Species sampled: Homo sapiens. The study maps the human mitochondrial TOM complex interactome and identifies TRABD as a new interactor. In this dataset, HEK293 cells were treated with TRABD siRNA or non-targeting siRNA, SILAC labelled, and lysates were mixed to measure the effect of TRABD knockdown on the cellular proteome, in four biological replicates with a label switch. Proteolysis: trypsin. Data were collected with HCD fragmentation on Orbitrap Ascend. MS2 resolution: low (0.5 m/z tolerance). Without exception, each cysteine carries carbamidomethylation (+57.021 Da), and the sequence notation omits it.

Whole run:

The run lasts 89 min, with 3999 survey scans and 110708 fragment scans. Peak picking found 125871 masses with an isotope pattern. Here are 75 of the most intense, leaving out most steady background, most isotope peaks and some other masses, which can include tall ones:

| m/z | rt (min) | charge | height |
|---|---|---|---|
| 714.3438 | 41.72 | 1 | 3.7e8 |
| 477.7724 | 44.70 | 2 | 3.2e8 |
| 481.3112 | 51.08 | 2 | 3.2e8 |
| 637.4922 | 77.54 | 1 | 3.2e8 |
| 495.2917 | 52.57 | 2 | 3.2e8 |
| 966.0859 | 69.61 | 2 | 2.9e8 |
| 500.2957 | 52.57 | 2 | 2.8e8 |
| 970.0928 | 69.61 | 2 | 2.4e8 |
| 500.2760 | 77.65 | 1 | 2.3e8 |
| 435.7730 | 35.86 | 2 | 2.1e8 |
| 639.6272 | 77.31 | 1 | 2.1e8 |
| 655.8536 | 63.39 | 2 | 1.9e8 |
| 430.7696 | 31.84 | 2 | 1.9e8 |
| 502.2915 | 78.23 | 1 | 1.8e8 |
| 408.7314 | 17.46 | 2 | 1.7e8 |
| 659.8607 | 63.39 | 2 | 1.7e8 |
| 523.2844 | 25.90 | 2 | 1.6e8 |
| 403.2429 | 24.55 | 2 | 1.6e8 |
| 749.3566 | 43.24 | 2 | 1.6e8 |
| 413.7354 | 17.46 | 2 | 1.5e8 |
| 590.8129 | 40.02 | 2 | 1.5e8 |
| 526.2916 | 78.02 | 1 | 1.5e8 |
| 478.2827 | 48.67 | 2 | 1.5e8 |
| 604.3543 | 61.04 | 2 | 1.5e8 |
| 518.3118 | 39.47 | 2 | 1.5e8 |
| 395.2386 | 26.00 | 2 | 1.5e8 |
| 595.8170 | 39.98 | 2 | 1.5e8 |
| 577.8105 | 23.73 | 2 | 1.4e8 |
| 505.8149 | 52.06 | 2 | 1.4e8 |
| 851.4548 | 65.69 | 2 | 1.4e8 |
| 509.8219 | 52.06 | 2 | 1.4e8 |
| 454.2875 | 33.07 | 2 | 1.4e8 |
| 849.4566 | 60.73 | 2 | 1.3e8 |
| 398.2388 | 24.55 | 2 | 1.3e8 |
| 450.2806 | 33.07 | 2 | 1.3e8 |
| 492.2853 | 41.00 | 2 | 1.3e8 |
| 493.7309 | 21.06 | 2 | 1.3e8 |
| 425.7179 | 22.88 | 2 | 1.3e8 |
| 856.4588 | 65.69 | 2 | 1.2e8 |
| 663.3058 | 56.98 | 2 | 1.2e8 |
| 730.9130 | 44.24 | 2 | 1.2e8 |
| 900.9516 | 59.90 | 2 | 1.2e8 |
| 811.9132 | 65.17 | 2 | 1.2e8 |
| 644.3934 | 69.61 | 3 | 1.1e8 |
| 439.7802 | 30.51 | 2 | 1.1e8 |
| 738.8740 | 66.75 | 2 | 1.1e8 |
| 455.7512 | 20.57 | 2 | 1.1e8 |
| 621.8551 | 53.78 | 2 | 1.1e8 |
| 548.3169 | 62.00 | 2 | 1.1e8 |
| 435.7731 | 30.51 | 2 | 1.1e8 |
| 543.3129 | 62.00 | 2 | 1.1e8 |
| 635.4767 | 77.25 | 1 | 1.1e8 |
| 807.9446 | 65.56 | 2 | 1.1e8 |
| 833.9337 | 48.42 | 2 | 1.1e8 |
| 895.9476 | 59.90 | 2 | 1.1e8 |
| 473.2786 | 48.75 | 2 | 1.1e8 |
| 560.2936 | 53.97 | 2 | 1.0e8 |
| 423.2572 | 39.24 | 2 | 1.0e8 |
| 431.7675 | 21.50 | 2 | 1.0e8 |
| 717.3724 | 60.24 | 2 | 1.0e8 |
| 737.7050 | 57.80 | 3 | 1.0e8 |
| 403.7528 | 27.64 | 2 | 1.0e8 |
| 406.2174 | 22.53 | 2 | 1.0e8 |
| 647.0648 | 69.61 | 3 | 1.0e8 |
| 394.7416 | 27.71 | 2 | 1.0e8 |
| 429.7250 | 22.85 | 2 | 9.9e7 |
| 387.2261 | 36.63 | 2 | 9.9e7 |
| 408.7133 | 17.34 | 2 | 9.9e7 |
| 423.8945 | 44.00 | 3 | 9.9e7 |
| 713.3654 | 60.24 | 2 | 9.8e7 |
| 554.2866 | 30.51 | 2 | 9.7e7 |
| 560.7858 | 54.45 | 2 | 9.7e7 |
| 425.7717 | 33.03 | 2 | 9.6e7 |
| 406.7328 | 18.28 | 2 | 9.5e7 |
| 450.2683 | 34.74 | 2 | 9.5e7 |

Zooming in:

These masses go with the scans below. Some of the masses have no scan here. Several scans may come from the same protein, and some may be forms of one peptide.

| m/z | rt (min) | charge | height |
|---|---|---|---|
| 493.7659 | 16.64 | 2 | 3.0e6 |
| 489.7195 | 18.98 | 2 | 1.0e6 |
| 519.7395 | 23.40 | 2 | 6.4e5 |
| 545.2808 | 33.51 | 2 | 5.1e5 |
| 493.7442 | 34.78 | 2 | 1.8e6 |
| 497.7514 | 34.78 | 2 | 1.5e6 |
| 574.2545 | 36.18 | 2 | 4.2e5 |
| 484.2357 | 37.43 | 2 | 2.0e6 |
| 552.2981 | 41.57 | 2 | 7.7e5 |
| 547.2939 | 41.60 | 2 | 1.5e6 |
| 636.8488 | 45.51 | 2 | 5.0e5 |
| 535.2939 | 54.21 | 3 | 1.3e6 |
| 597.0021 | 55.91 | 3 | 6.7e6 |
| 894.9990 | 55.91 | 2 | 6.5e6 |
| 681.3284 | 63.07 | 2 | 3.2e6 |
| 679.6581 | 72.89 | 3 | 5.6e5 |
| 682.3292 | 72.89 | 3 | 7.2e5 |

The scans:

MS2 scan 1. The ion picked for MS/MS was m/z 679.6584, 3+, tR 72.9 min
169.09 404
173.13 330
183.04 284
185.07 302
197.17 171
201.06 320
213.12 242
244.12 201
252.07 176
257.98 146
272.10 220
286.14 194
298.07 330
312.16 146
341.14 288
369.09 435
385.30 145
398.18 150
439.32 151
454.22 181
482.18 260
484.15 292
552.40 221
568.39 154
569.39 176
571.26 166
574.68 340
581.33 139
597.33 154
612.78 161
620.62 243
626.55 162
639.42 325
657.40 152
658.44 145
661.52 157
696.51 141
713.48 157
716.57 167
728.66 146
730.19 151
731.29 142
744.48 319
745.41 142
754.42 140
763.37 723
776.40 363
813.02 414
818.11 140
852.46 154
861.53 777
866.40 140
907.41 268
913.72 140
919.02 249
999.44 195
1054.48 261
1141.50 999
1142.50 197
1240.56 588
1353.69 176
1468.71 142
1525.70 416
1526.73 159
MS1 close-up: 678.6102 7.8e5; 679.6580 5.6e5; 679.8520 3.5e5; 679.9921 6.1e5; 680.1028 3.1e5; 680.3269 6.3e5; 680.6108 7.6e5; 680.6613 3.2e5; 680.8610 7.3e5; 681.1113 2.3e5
Proposed peptides:
- VTDPVGDIVSFMHSFEEK (confident)
Source protein: FAS-associated factor 2 (FAF2, Q96CS3)
Assigned peaks: 1141.50 is y9 | 861.53 is y15 2+ | 763.37 is y13 2+ | 1240.56 is y10 | 1525.70 is y13 | 813.02 is y14 2+ | 776.40 is y6 | 574.68 is y15 3+ | 298.07 is b3-H2O | 173.13 is a2 | 639.42 is y5 | 201.06 is b2 | 183.04 is b2-H2O | 907.41 is y7 | 1054.48 is y8 | 919.02 is y16 2+ | 620.62 is y10 2+ | 552.40 is y4 | 1142.50 is y9 iso1 | 454.22 is y7 2+ | 1353.69 is y11 | 569.39 is b6 | 571.26 is y9 2+ | 1526.73 is y13 iso1 | 852.46 is y15-H2O 2+ | 1468.71 is y12 | 754.42 is y13-H2O 2+

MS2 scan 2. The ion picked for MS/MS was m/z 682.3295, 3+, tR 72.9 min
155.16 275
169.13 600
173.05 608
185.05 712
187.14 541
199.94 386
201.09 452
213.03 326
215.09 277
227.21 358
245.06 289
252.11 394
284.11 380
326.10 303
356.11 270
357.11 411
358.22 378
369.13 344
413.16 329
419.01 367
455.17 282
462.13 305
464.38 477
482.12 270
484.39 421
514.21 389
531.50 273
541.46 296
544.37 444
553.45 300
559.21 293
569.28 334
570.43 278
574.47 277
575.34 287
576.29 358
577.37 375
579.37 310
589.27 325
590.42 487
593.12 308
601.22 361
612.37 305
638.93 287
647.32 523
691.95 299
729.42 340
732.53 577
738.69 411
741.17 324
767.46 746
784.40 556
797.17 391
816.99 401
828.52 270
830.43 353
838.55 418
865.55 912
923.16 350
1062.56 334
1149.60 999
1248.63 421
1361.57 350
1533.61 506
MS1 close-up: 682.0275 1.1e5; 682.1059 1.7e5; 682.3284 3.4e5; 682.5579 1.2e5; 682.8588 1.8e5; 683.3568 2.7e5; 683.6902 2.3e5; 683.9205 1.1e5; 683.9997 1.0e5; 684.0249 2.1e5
Against scan 1, the neutral mass is about 8.01 Da heavier. Recurring here: that scan's b2 and b6. Moved by the same mass, divided by the ion's charge: scan 1's y5 to 647.32, y6 to 784.40, y8 to 1062.56, y9 to 1149.60, y9 2+ to 575.34.
Proposed peptides:
- VTDPVGDIVSFMHSFEEK(+8) (confident)
Source protein: FAS-associated factor 2 (FAF2, Q96CS3)
Assigned peaks: 1149.60 is y9 | 865.55 is y15 2+ | 767.46 is y13 2+ | 173.05 is a2 | 784.40 is y6 | 647.32 is y5 | 1533.61 is y13 | 201.09 is b2 | 1248.63 is y10 | 738.69 is y12 2+ | 816.99 is y14 2+ or b15 2+ | 284.11 is y2 | 577.37 is y15 3+ | 1361.57 is y11 | 923.16 is y16 2+ | 1062.56 is y8 | 569.28 is b6 | 413.16 is y3 or b4 | 575.34 is y9 2+ | 155.16 is y1

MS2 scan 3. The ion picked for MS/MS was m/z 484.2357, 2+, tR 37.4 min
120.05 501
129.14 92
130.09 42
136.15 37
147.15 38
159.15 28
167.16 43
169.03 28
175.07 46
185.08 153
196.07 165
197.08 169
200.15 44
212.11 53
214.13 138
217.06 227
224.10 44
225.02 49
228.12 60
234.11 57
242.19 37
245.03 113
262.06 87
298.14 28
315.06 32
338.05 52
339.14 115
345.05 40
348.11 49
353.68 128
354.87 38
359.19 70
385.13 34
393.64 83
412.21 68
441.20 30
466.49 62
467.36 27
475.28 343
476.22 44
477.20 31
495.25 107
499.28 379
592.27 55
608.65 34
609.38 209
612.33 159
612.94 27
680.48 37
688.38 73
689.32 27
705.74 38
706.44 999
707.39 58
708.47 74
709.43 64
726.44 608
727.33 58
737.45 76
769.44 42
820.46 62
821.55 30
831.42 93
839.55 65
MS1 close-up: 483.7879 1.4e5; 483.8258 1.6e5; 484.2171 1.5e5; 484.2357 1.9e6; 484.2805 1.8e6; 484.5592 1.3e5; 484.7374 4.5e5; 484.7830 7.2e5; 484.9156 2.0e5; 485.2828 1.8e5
Proposed peptides:
- FNPNFYR(+10) (confident)
Source protein: Ubiquitin-conjugating enzyme E2 Z (UBE2Z, Q9H832)
Assigned peaks: 706.44 is y5 | 475.28 is parent-H2O 2+ | 609.38 is y4 | 185.08 is y1 | 353.68 is y5 2+ | 245.03 is b2-NH3 | 495.25 is y3 | 262.06 is b2 | 359.19 is b3 | 820.46 is y6 | 707.39 is y5 iso1 | 234.11 is a2 | 348.11 is y2 | 167.16 is y1-H2O | 136.15 is Y immonium | 821.55 is y6 iso1

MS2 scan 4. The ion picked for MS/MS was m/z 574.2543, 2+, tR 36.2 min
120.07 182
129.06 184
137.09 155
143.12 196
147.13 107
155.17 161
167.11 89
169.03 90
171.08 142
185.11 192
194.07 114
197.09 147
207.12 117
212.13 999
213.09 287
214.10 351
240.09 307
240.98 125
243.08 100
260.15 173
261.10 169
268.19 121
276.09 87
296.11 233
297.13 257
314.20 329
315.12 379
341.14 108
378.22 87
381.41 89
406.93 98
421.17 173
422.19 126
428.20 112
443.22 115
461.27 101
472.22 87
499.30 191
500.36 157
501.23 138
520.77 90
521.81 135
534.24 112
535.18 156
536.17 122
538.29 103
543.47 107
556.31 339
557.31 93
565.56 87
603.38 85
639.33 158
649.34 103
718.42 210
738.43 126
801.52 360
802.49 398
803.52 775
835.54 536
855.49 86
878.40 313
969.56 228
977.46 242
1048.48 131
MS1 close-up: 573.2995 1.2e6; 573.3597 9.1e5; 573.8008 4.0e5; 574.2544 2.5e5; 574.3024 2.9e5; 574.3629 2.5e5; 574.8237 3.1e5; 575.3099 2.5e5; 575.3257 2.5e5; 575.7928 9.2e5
Proposed peptides:
- VAVCDMMEGK(+8) (confident)
Source protein: Ubiquitin-conjugating enzyme E2 Z (UBE2Z, Q9H832)
Assigned peaks: 212.13 is y2 | 878.40 is y7 | 977.46 is y8 | 718.42 is y6 | 143.12 is a2 | 155.17 is y1 | 137.09 is y1-H2O | 171.08 is b2 | 1048.48 is y9 | 341.14 is y3 | 565.56 is parent-H2O 2+ | 472.22 is y4 | 603.38 is y5

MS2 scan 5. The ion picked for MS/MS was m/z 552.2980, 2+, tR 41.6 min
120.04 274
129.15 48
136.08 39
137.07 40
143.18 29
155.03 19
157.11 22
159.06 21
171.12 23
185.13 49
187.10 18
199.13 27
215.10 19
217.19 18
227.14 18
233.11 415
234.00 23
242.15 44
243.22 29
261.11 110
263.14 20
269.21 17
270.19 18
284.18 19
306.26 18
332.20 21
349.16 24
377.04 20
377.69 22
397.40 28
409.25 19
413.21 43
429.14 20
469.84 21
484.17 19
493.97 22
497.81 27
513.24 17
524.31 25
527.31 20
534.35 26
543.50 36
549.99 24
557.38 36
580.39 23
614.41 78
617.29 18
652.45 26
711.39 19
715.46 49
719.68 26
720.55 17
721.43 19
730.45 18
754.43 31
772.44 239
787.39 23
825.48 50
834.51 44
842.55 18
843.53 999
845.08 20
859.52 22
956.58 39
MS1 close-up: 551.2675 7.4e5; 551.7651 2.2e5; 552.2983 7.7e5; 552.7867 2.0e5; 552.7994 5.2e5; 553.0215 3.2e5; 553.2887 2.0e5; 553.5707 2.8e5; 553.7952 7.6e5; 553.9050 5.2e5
Proposed peptides:
- FIAGTGCLVR(+10) (confident)
Source protein: Glycerol-3-phosphate phosphatase (PGP, A6NDG6)
Assigned peaks: 843.53 is y8 | 233.11 is a2 | 772.44 is y7 | 261.11 is b2 | 614.41 is y5 | 825.48 is y8-H2O | 185.13 is y1 | 715.46 is y6 | 956.58 is y9 | 543.50 is parent-H2O 2+ | 557.38 is y4 | 754.43 is y7-H2O | 397.40 is y3 | 332.20 is b3

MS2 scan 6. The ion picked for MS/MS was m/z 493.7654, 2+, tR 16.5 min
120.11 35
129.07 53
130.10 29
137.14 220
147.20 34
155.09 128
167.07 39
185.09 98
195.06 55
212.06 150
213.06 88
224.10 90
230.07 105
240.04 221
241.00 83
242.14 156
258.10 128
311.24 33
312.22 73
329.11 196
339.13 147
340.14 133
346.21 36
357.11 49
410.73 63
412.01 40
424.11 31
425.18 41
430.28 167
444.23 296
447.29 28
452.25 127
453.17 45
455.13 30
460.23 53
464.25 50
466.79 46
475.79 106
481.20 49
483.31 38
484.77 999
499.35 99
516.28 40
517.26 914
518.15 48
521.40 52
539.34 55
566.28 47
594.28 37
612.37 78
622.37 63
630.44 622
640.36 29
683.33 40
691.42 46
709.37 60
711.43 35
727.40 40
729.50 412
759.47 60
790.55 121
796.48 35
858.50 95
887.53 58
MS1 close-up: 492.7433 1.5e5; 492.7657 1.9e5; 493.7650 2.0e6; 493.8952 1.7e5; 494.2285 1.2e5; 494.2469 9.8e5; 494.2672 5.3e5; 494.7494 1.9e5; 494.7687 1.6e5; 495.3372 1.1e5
Proposed peptides:
- QEVISTSSK(+8) (confident)
Source protein: Small ribosomal subunit protein RACK1 (RACK1, P63244)
Assigned peaks: 484.77 is parent-H2O 2+ | 517.26 is y5 | 630.44 is y6 | 729.50 is y7 | 240.04 is b2-H2O | 137.14 is y1-H2O | 329.11 is y3 or a3 | 430.28 is y4 | 242.14 is y2 | 339.13 is b3-H2O | 258.10 is b2 | 155.09 is y1 | 452.25 is b4-H2O | 230.07 is a2 | 499.35 is y5-H2O | 858.50 is y8 | 224.10 is y2-H2O | 612.37 is y6-H2O | 312.22 is y3-NH3 | 539.34 is b5-H2O | 357.11 is b3 | 518.15 is y5 iso1 | 727.40 is b7-H2O | 711.43 is y7-H2O | 311.24 is y3-H2O | 640.36 is b6-H2O

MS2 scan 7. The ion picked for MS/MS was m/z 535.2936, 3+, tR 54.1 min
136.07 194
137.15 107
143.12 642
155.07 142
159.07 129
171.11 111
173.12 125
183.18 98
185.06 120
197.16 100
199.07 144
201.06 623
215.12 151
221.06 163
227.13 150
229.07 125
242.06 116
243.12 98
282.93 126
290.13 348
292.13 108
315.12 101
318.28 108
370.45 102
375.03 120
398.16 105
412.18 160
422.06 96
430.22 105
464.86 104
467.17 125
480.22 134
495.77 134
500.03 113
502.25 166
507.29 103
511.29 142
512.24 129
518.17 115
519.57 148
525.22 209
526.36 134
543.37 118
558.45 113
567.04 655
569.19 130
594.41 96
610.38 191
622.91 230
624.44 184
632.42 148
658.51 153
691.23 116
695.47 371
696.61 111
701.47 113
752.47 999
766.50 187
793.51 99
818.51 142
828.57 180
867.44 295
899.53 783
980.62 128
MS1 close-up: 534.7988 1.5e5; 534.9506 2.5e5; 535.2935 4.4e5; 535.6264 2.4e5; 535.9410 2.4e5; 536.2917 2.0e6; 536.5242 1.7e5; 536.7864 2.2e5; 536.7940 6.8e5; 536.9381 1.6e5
Proposed peptides:
- VPEANILGQIGHGYK(+8) (confident)
Source protein: Short/branched chain specific acyl-CoA dehydrogenase, mitochondrial (ACADSB, P45954)
Assigned peaks: 695.47 is y13-H2O 2+ | 290.13 is y8 3+ | 867.44 is y8 | 136.07 is Y immonium | 624.44 is b6 | 511.29 is b5 | 155.07 is y1 | 569.19 is y5 | 980.62 is y9 | 375.03 is y3 | 318.28 is y2 | 197.16 is b2

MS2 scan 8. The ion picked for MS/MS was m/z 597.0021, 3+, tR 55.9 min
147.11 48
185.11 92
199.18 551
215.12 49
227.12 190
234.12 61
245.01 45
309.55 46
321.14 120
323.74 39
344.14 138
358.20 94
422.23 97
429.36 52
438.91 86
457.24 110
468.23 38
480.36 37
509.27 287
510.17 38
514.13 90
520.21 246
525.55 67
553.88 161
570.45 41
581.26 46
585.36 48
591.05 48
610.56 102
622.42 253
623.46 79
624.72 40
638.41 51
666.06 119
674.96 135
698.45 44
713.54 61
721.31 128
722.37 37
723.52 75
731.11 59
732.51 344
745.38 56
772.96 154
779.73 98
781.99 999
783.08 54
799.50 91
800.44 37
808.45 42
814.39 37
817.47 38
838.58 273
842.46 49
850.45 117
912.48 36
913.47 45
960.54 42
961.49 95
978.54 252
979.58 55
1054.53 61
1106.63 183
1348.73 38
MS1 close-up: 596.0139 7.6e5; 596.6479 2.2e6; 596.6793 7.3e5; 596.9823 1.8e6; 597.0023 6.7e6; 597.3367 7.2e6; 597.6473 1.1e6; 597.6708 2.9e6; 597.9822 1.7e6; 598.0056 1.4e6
Proposed peptides:
- IIVDELKQEVISTSSK (confident)
Source protein: Small ribosomal subunit protein RACK1 (RACK1, P63244)
Assigned peaks: 781.99 is y14 2+ | 199.18 is a2 | 732.51 is y13 2+ | 509.27 is y5 | 838.58 is y15 2+ | 622.42 is y6 | 978.54 is y9 | 227.12 is b2 | 1106.63 is y10 | 553.88 is y10 2+ | 772.96 is y14-H2O 2+ | 674.96 is y12 2+ | 721.31 is y7 | 321.14 is y3 | 666.06 is y12-H2O 2+ | 850.45 is y8 | 610.56 is y11 2+ | 422.23 is y4 | 961.49 is y9-NH3 | 623.46 is y6 iso1 | 723.52 is y13-H2O 2+ | 234.12 is y2 | 979.58 is y9 iso1 | 591.05 is parent-H2O 3+ | 147.11 is y1 | 960.54 is y9-H2O | 570.45 is b5 | 510.17 is y5 iso1 | 1348.73 is y12 | 722.37 is y7 iso1

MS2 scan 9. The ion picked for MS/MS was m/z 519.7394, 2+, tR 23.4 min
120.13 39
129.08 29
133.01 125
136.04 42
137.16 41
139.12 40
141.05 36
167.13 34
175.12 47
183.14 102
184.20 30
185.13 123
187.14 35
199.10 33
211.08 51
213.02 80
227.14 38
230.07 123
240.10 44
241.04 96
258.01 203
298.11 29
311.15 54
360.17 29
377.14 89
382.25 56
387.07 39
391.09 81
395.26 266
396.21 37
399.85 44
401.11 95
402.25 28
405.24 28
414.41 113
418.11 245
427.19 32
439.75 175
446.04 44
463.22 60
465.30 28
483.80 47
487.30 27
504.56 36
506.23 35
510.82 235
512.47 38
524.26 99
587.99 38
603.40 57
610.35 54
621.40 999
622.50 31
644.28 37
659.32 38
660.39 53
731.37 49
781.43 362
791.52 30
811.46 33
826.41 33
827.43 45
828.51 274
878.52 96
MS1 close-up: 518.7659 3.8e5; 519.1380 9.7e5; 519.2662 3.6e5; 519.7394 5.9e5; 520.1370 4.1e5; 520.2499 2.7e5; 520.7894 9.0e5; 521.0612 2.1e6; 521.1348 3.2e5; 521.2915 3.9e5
Proposed peptides:
- CPCPEPLR(+10) (confident)
Source protein: Ubiquitin-conjugating enzyme E2 Z (UBE2Z, Q9H832)
Assigned peaks: 621.40 is y5 | 781.43 is y6 | 395.26 is y3 | 418.11 is b3 | 510.82 is parent-H2O 2+ | 258.01 is b2 | 439.75 is y7 2+ | 133.01 is a1 | 230.07 is a2 | 185.13 is y1 | 524.26 is y4 | 241.04 is b2-NH3 | 878.52 is y7 | 401.11 is b3-NH3 | 391.09 is y6 2+ | 603.40 is y5-H2O | 311.15 is y5 2+ | 240.10 is b2-H2O | 396.21 is y3 iso1 | 644.28 is b5 | 506.23 is y4-H2O | 167.13 is y1-H2O | 622.50 is y5 iso1 | 298.11 is y2 | 402.25 is b3-NH3 iso1

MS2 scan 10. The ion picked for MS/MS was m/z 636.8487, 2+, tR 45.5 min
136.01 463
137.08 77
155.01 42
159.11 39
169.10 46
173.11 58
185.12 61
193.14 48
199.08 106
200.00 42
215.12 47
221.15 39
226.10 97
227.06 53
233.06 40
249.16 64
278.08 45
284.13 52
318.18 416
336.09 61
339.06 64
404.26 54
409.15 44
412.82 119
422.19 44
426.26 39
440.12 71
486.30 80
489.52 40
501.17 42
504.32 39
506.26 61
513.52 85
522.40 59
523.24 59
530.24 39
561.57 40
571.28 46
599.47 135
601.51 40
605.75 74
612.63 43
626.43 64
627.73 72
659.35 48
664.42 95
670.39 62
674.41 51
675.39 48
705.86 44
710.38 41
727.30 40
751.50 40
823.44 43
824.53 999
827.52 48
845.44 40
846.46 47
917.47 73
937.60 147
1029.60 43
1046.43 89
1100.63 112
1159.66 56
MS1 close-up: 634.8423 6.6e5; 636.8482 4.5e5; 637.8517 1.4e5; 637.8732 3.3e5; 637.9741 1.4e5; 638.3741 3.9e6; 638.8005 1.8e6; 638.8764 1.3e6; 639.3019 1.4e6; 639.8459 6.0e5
Proposed peptides:
- ATYLPQLTTEK(+8) (confident)
Source protein: Short/branched chain specific acyl-CoA dehydrogenase, mitochondrial (ACADSB, P45954)
Assigned peaks: 824.53 is y7 | 136.01 is Y immonium | 318.18 is b3-H2O | 937.60 is y8 | 599.47 is y5 | 412.82 is y7 2+ | 1100.63 is y9 | 486.30 is y4 | 173.11 is b2 | 284.13 is y2 | 674.41 is b6 | 710.38 is y6-NH3 | 601.51 is y10 2+

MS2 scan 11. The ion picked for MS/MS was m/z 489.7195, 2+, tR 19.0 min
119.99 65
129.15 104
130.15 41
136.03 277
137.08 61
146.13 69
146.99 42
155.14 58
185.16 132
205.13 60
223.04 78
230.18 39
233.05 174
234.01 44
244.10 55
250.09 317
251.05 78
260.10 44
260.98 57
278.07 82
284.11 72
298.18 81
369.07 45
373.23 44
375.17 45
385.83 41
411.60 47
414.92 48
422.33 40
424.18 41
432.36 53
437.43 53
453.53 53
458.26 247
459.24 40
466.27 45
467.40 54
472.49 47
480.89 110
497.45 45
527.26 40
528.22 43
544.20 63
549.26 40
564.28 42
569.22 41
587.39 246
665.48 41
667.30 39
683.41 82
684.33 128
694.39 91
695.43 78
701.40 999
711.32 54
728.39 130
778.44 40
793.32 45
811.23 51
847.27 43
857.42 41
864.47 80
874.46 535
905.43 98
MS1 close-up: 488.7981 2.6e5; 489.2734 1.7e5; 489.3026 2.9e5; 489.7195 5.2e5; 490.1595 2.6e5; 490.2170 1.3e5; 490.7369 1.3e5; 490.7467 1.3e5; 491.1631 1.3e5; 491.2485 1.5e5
Proposed peptides:
- NYNECIR(+10) (confident)
Source protein: Ubiquitin-conjugating enzyme E2 Z (UBE2Z, Q9H832)
Assigned peaks: 701.40 is y5 | 250.09 is a2 | 136.03 is Y immonium | 458.26 is y3 | 587.39 is y4 | 185.16 is y1 | 684.33 is y5-NH3 | 480.89 is parent-H2O 2+ | 683.41 is y5-H2O | 278.07 is b2 | 298.18 is y2 | 864.47 is y6 | 260.98 is b2-NH3 | 375.17 is b3-NH3 | 260.10 is b2-H2O | 569.22 is y4-H2O | 459.24 is y3 iso1

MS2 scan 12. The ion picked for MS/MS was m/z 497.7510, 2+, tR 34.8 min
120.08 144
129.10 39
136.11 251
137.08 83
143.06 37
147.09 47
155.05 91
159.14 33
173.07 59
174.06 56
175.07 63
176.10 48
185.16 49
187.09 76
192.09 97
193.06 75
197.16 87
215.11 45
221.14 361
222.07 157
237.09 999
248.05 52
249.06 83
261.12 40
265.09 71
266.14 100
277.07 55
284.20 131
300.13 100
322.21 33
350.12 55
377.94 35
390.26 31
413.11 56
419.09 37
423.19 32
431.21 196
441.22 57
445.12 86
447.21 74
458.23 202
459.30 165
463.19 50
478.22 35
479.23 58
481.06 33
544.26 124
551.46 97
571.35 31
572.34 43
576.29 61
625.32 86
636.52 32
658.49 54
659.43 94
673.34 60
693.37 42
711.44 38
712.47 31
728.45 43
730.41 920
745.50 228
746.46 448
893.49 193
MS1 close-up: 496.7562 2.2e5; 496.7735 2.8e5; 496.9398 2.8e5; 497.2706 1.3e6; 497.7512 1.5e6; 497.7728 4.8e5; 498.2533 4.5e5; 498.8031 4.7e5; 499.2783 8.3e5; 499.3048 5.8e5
Proposed peptides:
- TYGEIFEK(+8) (confident)
Source protein: NADH dehydrogenase [ubiquinone] 1 subunit C2 (NDUFC2, O95298)
Assigned peaks: 237.09 is a2 | 730.41 is y6 | 136.11 is Y immonium | 431.21 is y3 | 893.49 is y7 | 120.08 is F immonium | 284.20 is y2 | 544.26 is y4 | 266.14 is y2-H2O | 155.05 is y1 | 447.21 is y7 2+ | 265.09 is b2 | 673.34 is y5 | 693.37 is b6-H2O | 711.44 is b6 | 322.21 is b3 | 423.19 is a4

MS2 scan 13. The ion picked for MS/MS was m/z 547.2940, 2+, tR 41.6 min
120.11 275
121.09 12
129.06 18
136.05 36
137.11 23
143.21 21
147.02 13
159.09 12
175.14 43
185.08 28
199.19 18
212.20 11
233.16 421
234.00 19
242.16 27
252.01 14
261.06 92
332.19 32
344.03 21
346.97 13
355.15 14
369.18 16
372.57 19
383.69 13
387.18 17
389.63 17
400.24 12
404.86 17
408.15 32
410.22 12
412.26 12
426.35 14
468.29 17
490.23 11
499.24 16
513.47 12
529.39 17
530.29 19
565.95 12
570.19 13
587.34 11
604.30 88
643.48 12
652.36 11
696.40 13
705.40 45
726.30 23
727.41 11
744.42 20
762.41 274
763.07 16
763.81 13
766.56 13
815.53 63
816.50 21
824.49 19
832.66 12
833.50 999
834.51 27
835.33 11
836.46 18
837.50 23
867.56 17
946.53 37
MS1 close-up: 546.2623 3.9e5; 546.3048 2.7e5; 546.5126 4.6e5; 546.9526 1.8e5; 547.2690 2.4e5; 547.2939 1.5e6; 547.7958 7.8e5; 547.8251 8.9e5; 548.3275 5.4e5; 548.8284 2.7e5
Compared with scan 5, the neutral mass is about 10.01 Da lighter. Shared peaks include scan 5's b2 and b3. Moved by the same mass: that scan's y1 to 175.14, y5 to 604.30, y6 to 705.40, y7 to 762.41, y8 to 833.50.
Proposed peptides:
- FIAGTGCLVR (confident)
Source protein: Glycerol-3-phosphate phosphatase (PGP, A6NDG6)
Assigned peaks: 833.50 is y8 | 233.16 is a2 | 762.41 is y7 | 261.06 is b2 | 604.30 is y5 | 815.53 is y8-H2O | 705.40 is y6 | 175.14 is y1 | 946.53 is y9 | 332.19 is b3 | 834.51 is y8 iso1 | 744.42 is y7-H2O

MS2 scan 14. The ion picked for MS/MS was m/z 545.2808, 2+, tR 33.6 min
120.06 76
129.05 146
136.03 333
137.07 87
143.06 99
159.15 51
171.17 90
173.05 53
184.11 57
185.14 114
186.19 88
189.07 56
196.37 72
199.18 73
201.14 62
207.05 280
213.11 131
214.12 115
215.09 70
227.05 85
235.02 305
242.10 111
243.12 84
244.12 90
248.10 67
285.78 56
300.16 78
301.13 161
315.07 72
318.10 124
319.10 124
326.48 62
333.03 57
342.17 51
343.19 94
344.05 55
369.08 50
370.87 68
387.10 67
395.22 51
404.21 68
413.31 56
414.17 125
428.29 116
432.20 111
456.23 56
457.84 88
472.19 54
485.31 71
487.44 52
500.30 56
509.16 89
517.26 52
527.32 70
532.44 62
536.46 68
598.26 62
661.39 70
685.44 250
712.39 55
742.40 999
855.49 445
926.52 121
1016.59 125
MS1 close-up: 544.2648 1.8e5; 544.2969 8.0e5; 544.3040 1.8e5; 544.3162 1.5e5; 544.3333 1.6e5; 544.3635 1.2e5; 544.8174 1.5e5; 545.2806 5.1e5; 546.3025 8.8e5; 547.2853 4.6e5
Proposed peptides:
- YAIGSLNEGR(+10) (confident)
Source protein: Short/branched chain specific acyl-CoA dehydrogenase, mitochondrial (ACADSB, P45954)
Assigned peaks: 742.40 is y7 | 855.49 is y8 | 235.02 is b2 | 207.05 is a2 | 685.44 is y6 | 926.52 is y9 | 428.29 is y8 2+ | 185.14 is y1 | 242.10 is y2 | 343.19 is y6 2+ | 485.31 is y4 | 536.46 is parent-H2O 2+ | 598.26 is y5

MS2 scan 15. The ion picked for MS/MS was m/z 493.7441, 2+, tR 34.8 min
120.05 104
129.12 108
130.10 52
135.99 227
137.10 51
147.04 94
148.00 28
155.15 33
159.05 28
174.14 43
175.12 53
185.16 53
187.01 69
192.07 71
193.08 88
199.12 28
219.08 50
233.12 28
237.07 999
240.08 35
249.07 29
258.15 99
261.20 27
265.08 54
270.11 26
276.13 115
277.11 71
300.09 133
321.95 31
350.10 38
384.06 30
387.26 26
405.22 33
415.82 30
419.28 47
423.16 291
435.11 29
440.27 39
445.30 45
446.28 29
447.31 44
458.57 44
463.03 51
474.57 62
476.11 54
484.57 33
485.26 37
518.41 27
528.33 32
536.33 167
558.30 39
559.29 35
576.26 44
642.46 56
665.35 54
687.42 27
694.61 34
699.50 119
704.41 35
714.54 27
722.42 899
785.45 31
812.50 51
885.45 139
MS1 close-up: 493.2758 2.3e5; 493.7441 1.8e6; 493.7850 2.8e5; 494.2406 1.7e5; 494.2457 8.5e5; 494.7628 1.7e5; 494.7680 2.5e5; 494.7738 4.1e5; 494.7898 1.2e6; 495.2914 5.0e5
Against scan 12, this peptide measures about 8.01 Da lighter. Shared peaks include that scan's b2. Shifted by that mass: that scan's y1 to 147.04, y2 to 276.13, y3 to 423.16, y4 to 536.33, y5 to 665.35.
Proposed peptides:
- TYGEIFEK (confident)
Source protein: NADH dehydrogenase [ubiquinone] 1 subunit C2 (NDUFC2, O95298)
Assigned peaks: 237.07 is a2 | 722.42 is y6 | 423.16 is y3 | 135.99 is Y immonium | 536.33 is y4 | 885.45 is y7 | 276.13 is y2 | 129.12 is y1-H2O | 120.05 is F immonium | 258.15 is y2-H2O | 147.04 is y1 | 665.35 is y5 | 265.08 is b2 | 704.41 is y6-H2O | 405.22 is y3-H2O

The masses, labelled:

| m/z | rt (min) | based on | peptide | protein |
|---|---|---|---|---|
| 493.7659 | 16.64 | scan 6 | QEVISTSSK(+8) | RACK1 |
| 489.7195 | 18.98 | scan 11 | NYNECIR(+10) | UBE2Z |
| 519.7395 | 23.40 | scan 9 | CPCPEPLR(+10) | UBE2Z |
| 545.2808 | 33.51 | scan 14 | YAIGSLNEGR(+10) | ACADSB |
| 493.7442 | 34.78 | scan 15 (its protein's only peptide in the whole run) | TYGEIFEK | NDUFC2 (rests on one peptide) |
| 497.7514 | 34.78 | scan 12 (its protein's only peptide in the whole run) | TYGEIFEK(+8) | NDUFC2 (rests on one peptide) |
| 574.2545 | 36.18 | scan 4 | VAVCDMMEGK(+8) | UBE2Z |
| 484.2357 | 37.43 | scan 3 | FNPNFYR(+10) | UBE2Z |
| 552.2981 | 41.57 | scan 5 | FIAGTGCLVR(+10) | PGP |
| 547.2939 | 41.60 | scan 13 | FIAGTGCLVR | PGP |
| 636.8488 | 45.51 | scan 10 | ATYLPQLTTEK(+8) | ACADSB |
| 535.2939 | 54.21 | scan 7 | VPEANILGQIGHGYK(+8) | ACADSB |
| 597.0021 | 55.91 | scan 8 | IIVDELKQEVISTSSK | RACK1 |
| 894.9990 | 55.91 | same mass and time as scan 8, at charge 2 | IIVDELKQEVISTSSK | RACK1 |
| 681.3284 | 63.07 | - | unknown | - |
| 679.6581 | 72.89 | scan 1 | VTDPVGDIVSFMHSFEEK | FAF2 |
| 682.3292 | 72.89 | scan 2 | VTDPVGDIVSFMHSFEEK(+8) | FAF2 |

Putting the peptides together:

- Scans 3, 4, 9 and 11: 4 peptides of Ubiquitin-conjugating enzyme E2 Z (UBE2Z, Q9H832). These scans cover residues 177-183, 239-245 and 251-268 of its 354 residues.
- Scans 6 and 8: 2 peptides of Small ribosomal subunit protein RACK1 (RACK1, P63244). These scans cover residues 265-280 of its 317 residues.
- Scans 7, 10 and 14: 3 peptides of Short/branched chain specific acyl-CoA dehydrogenase, mitochondrial (ACADSB, P45954). These scans cover residues 160-170 and 270-294 of its 432 residues.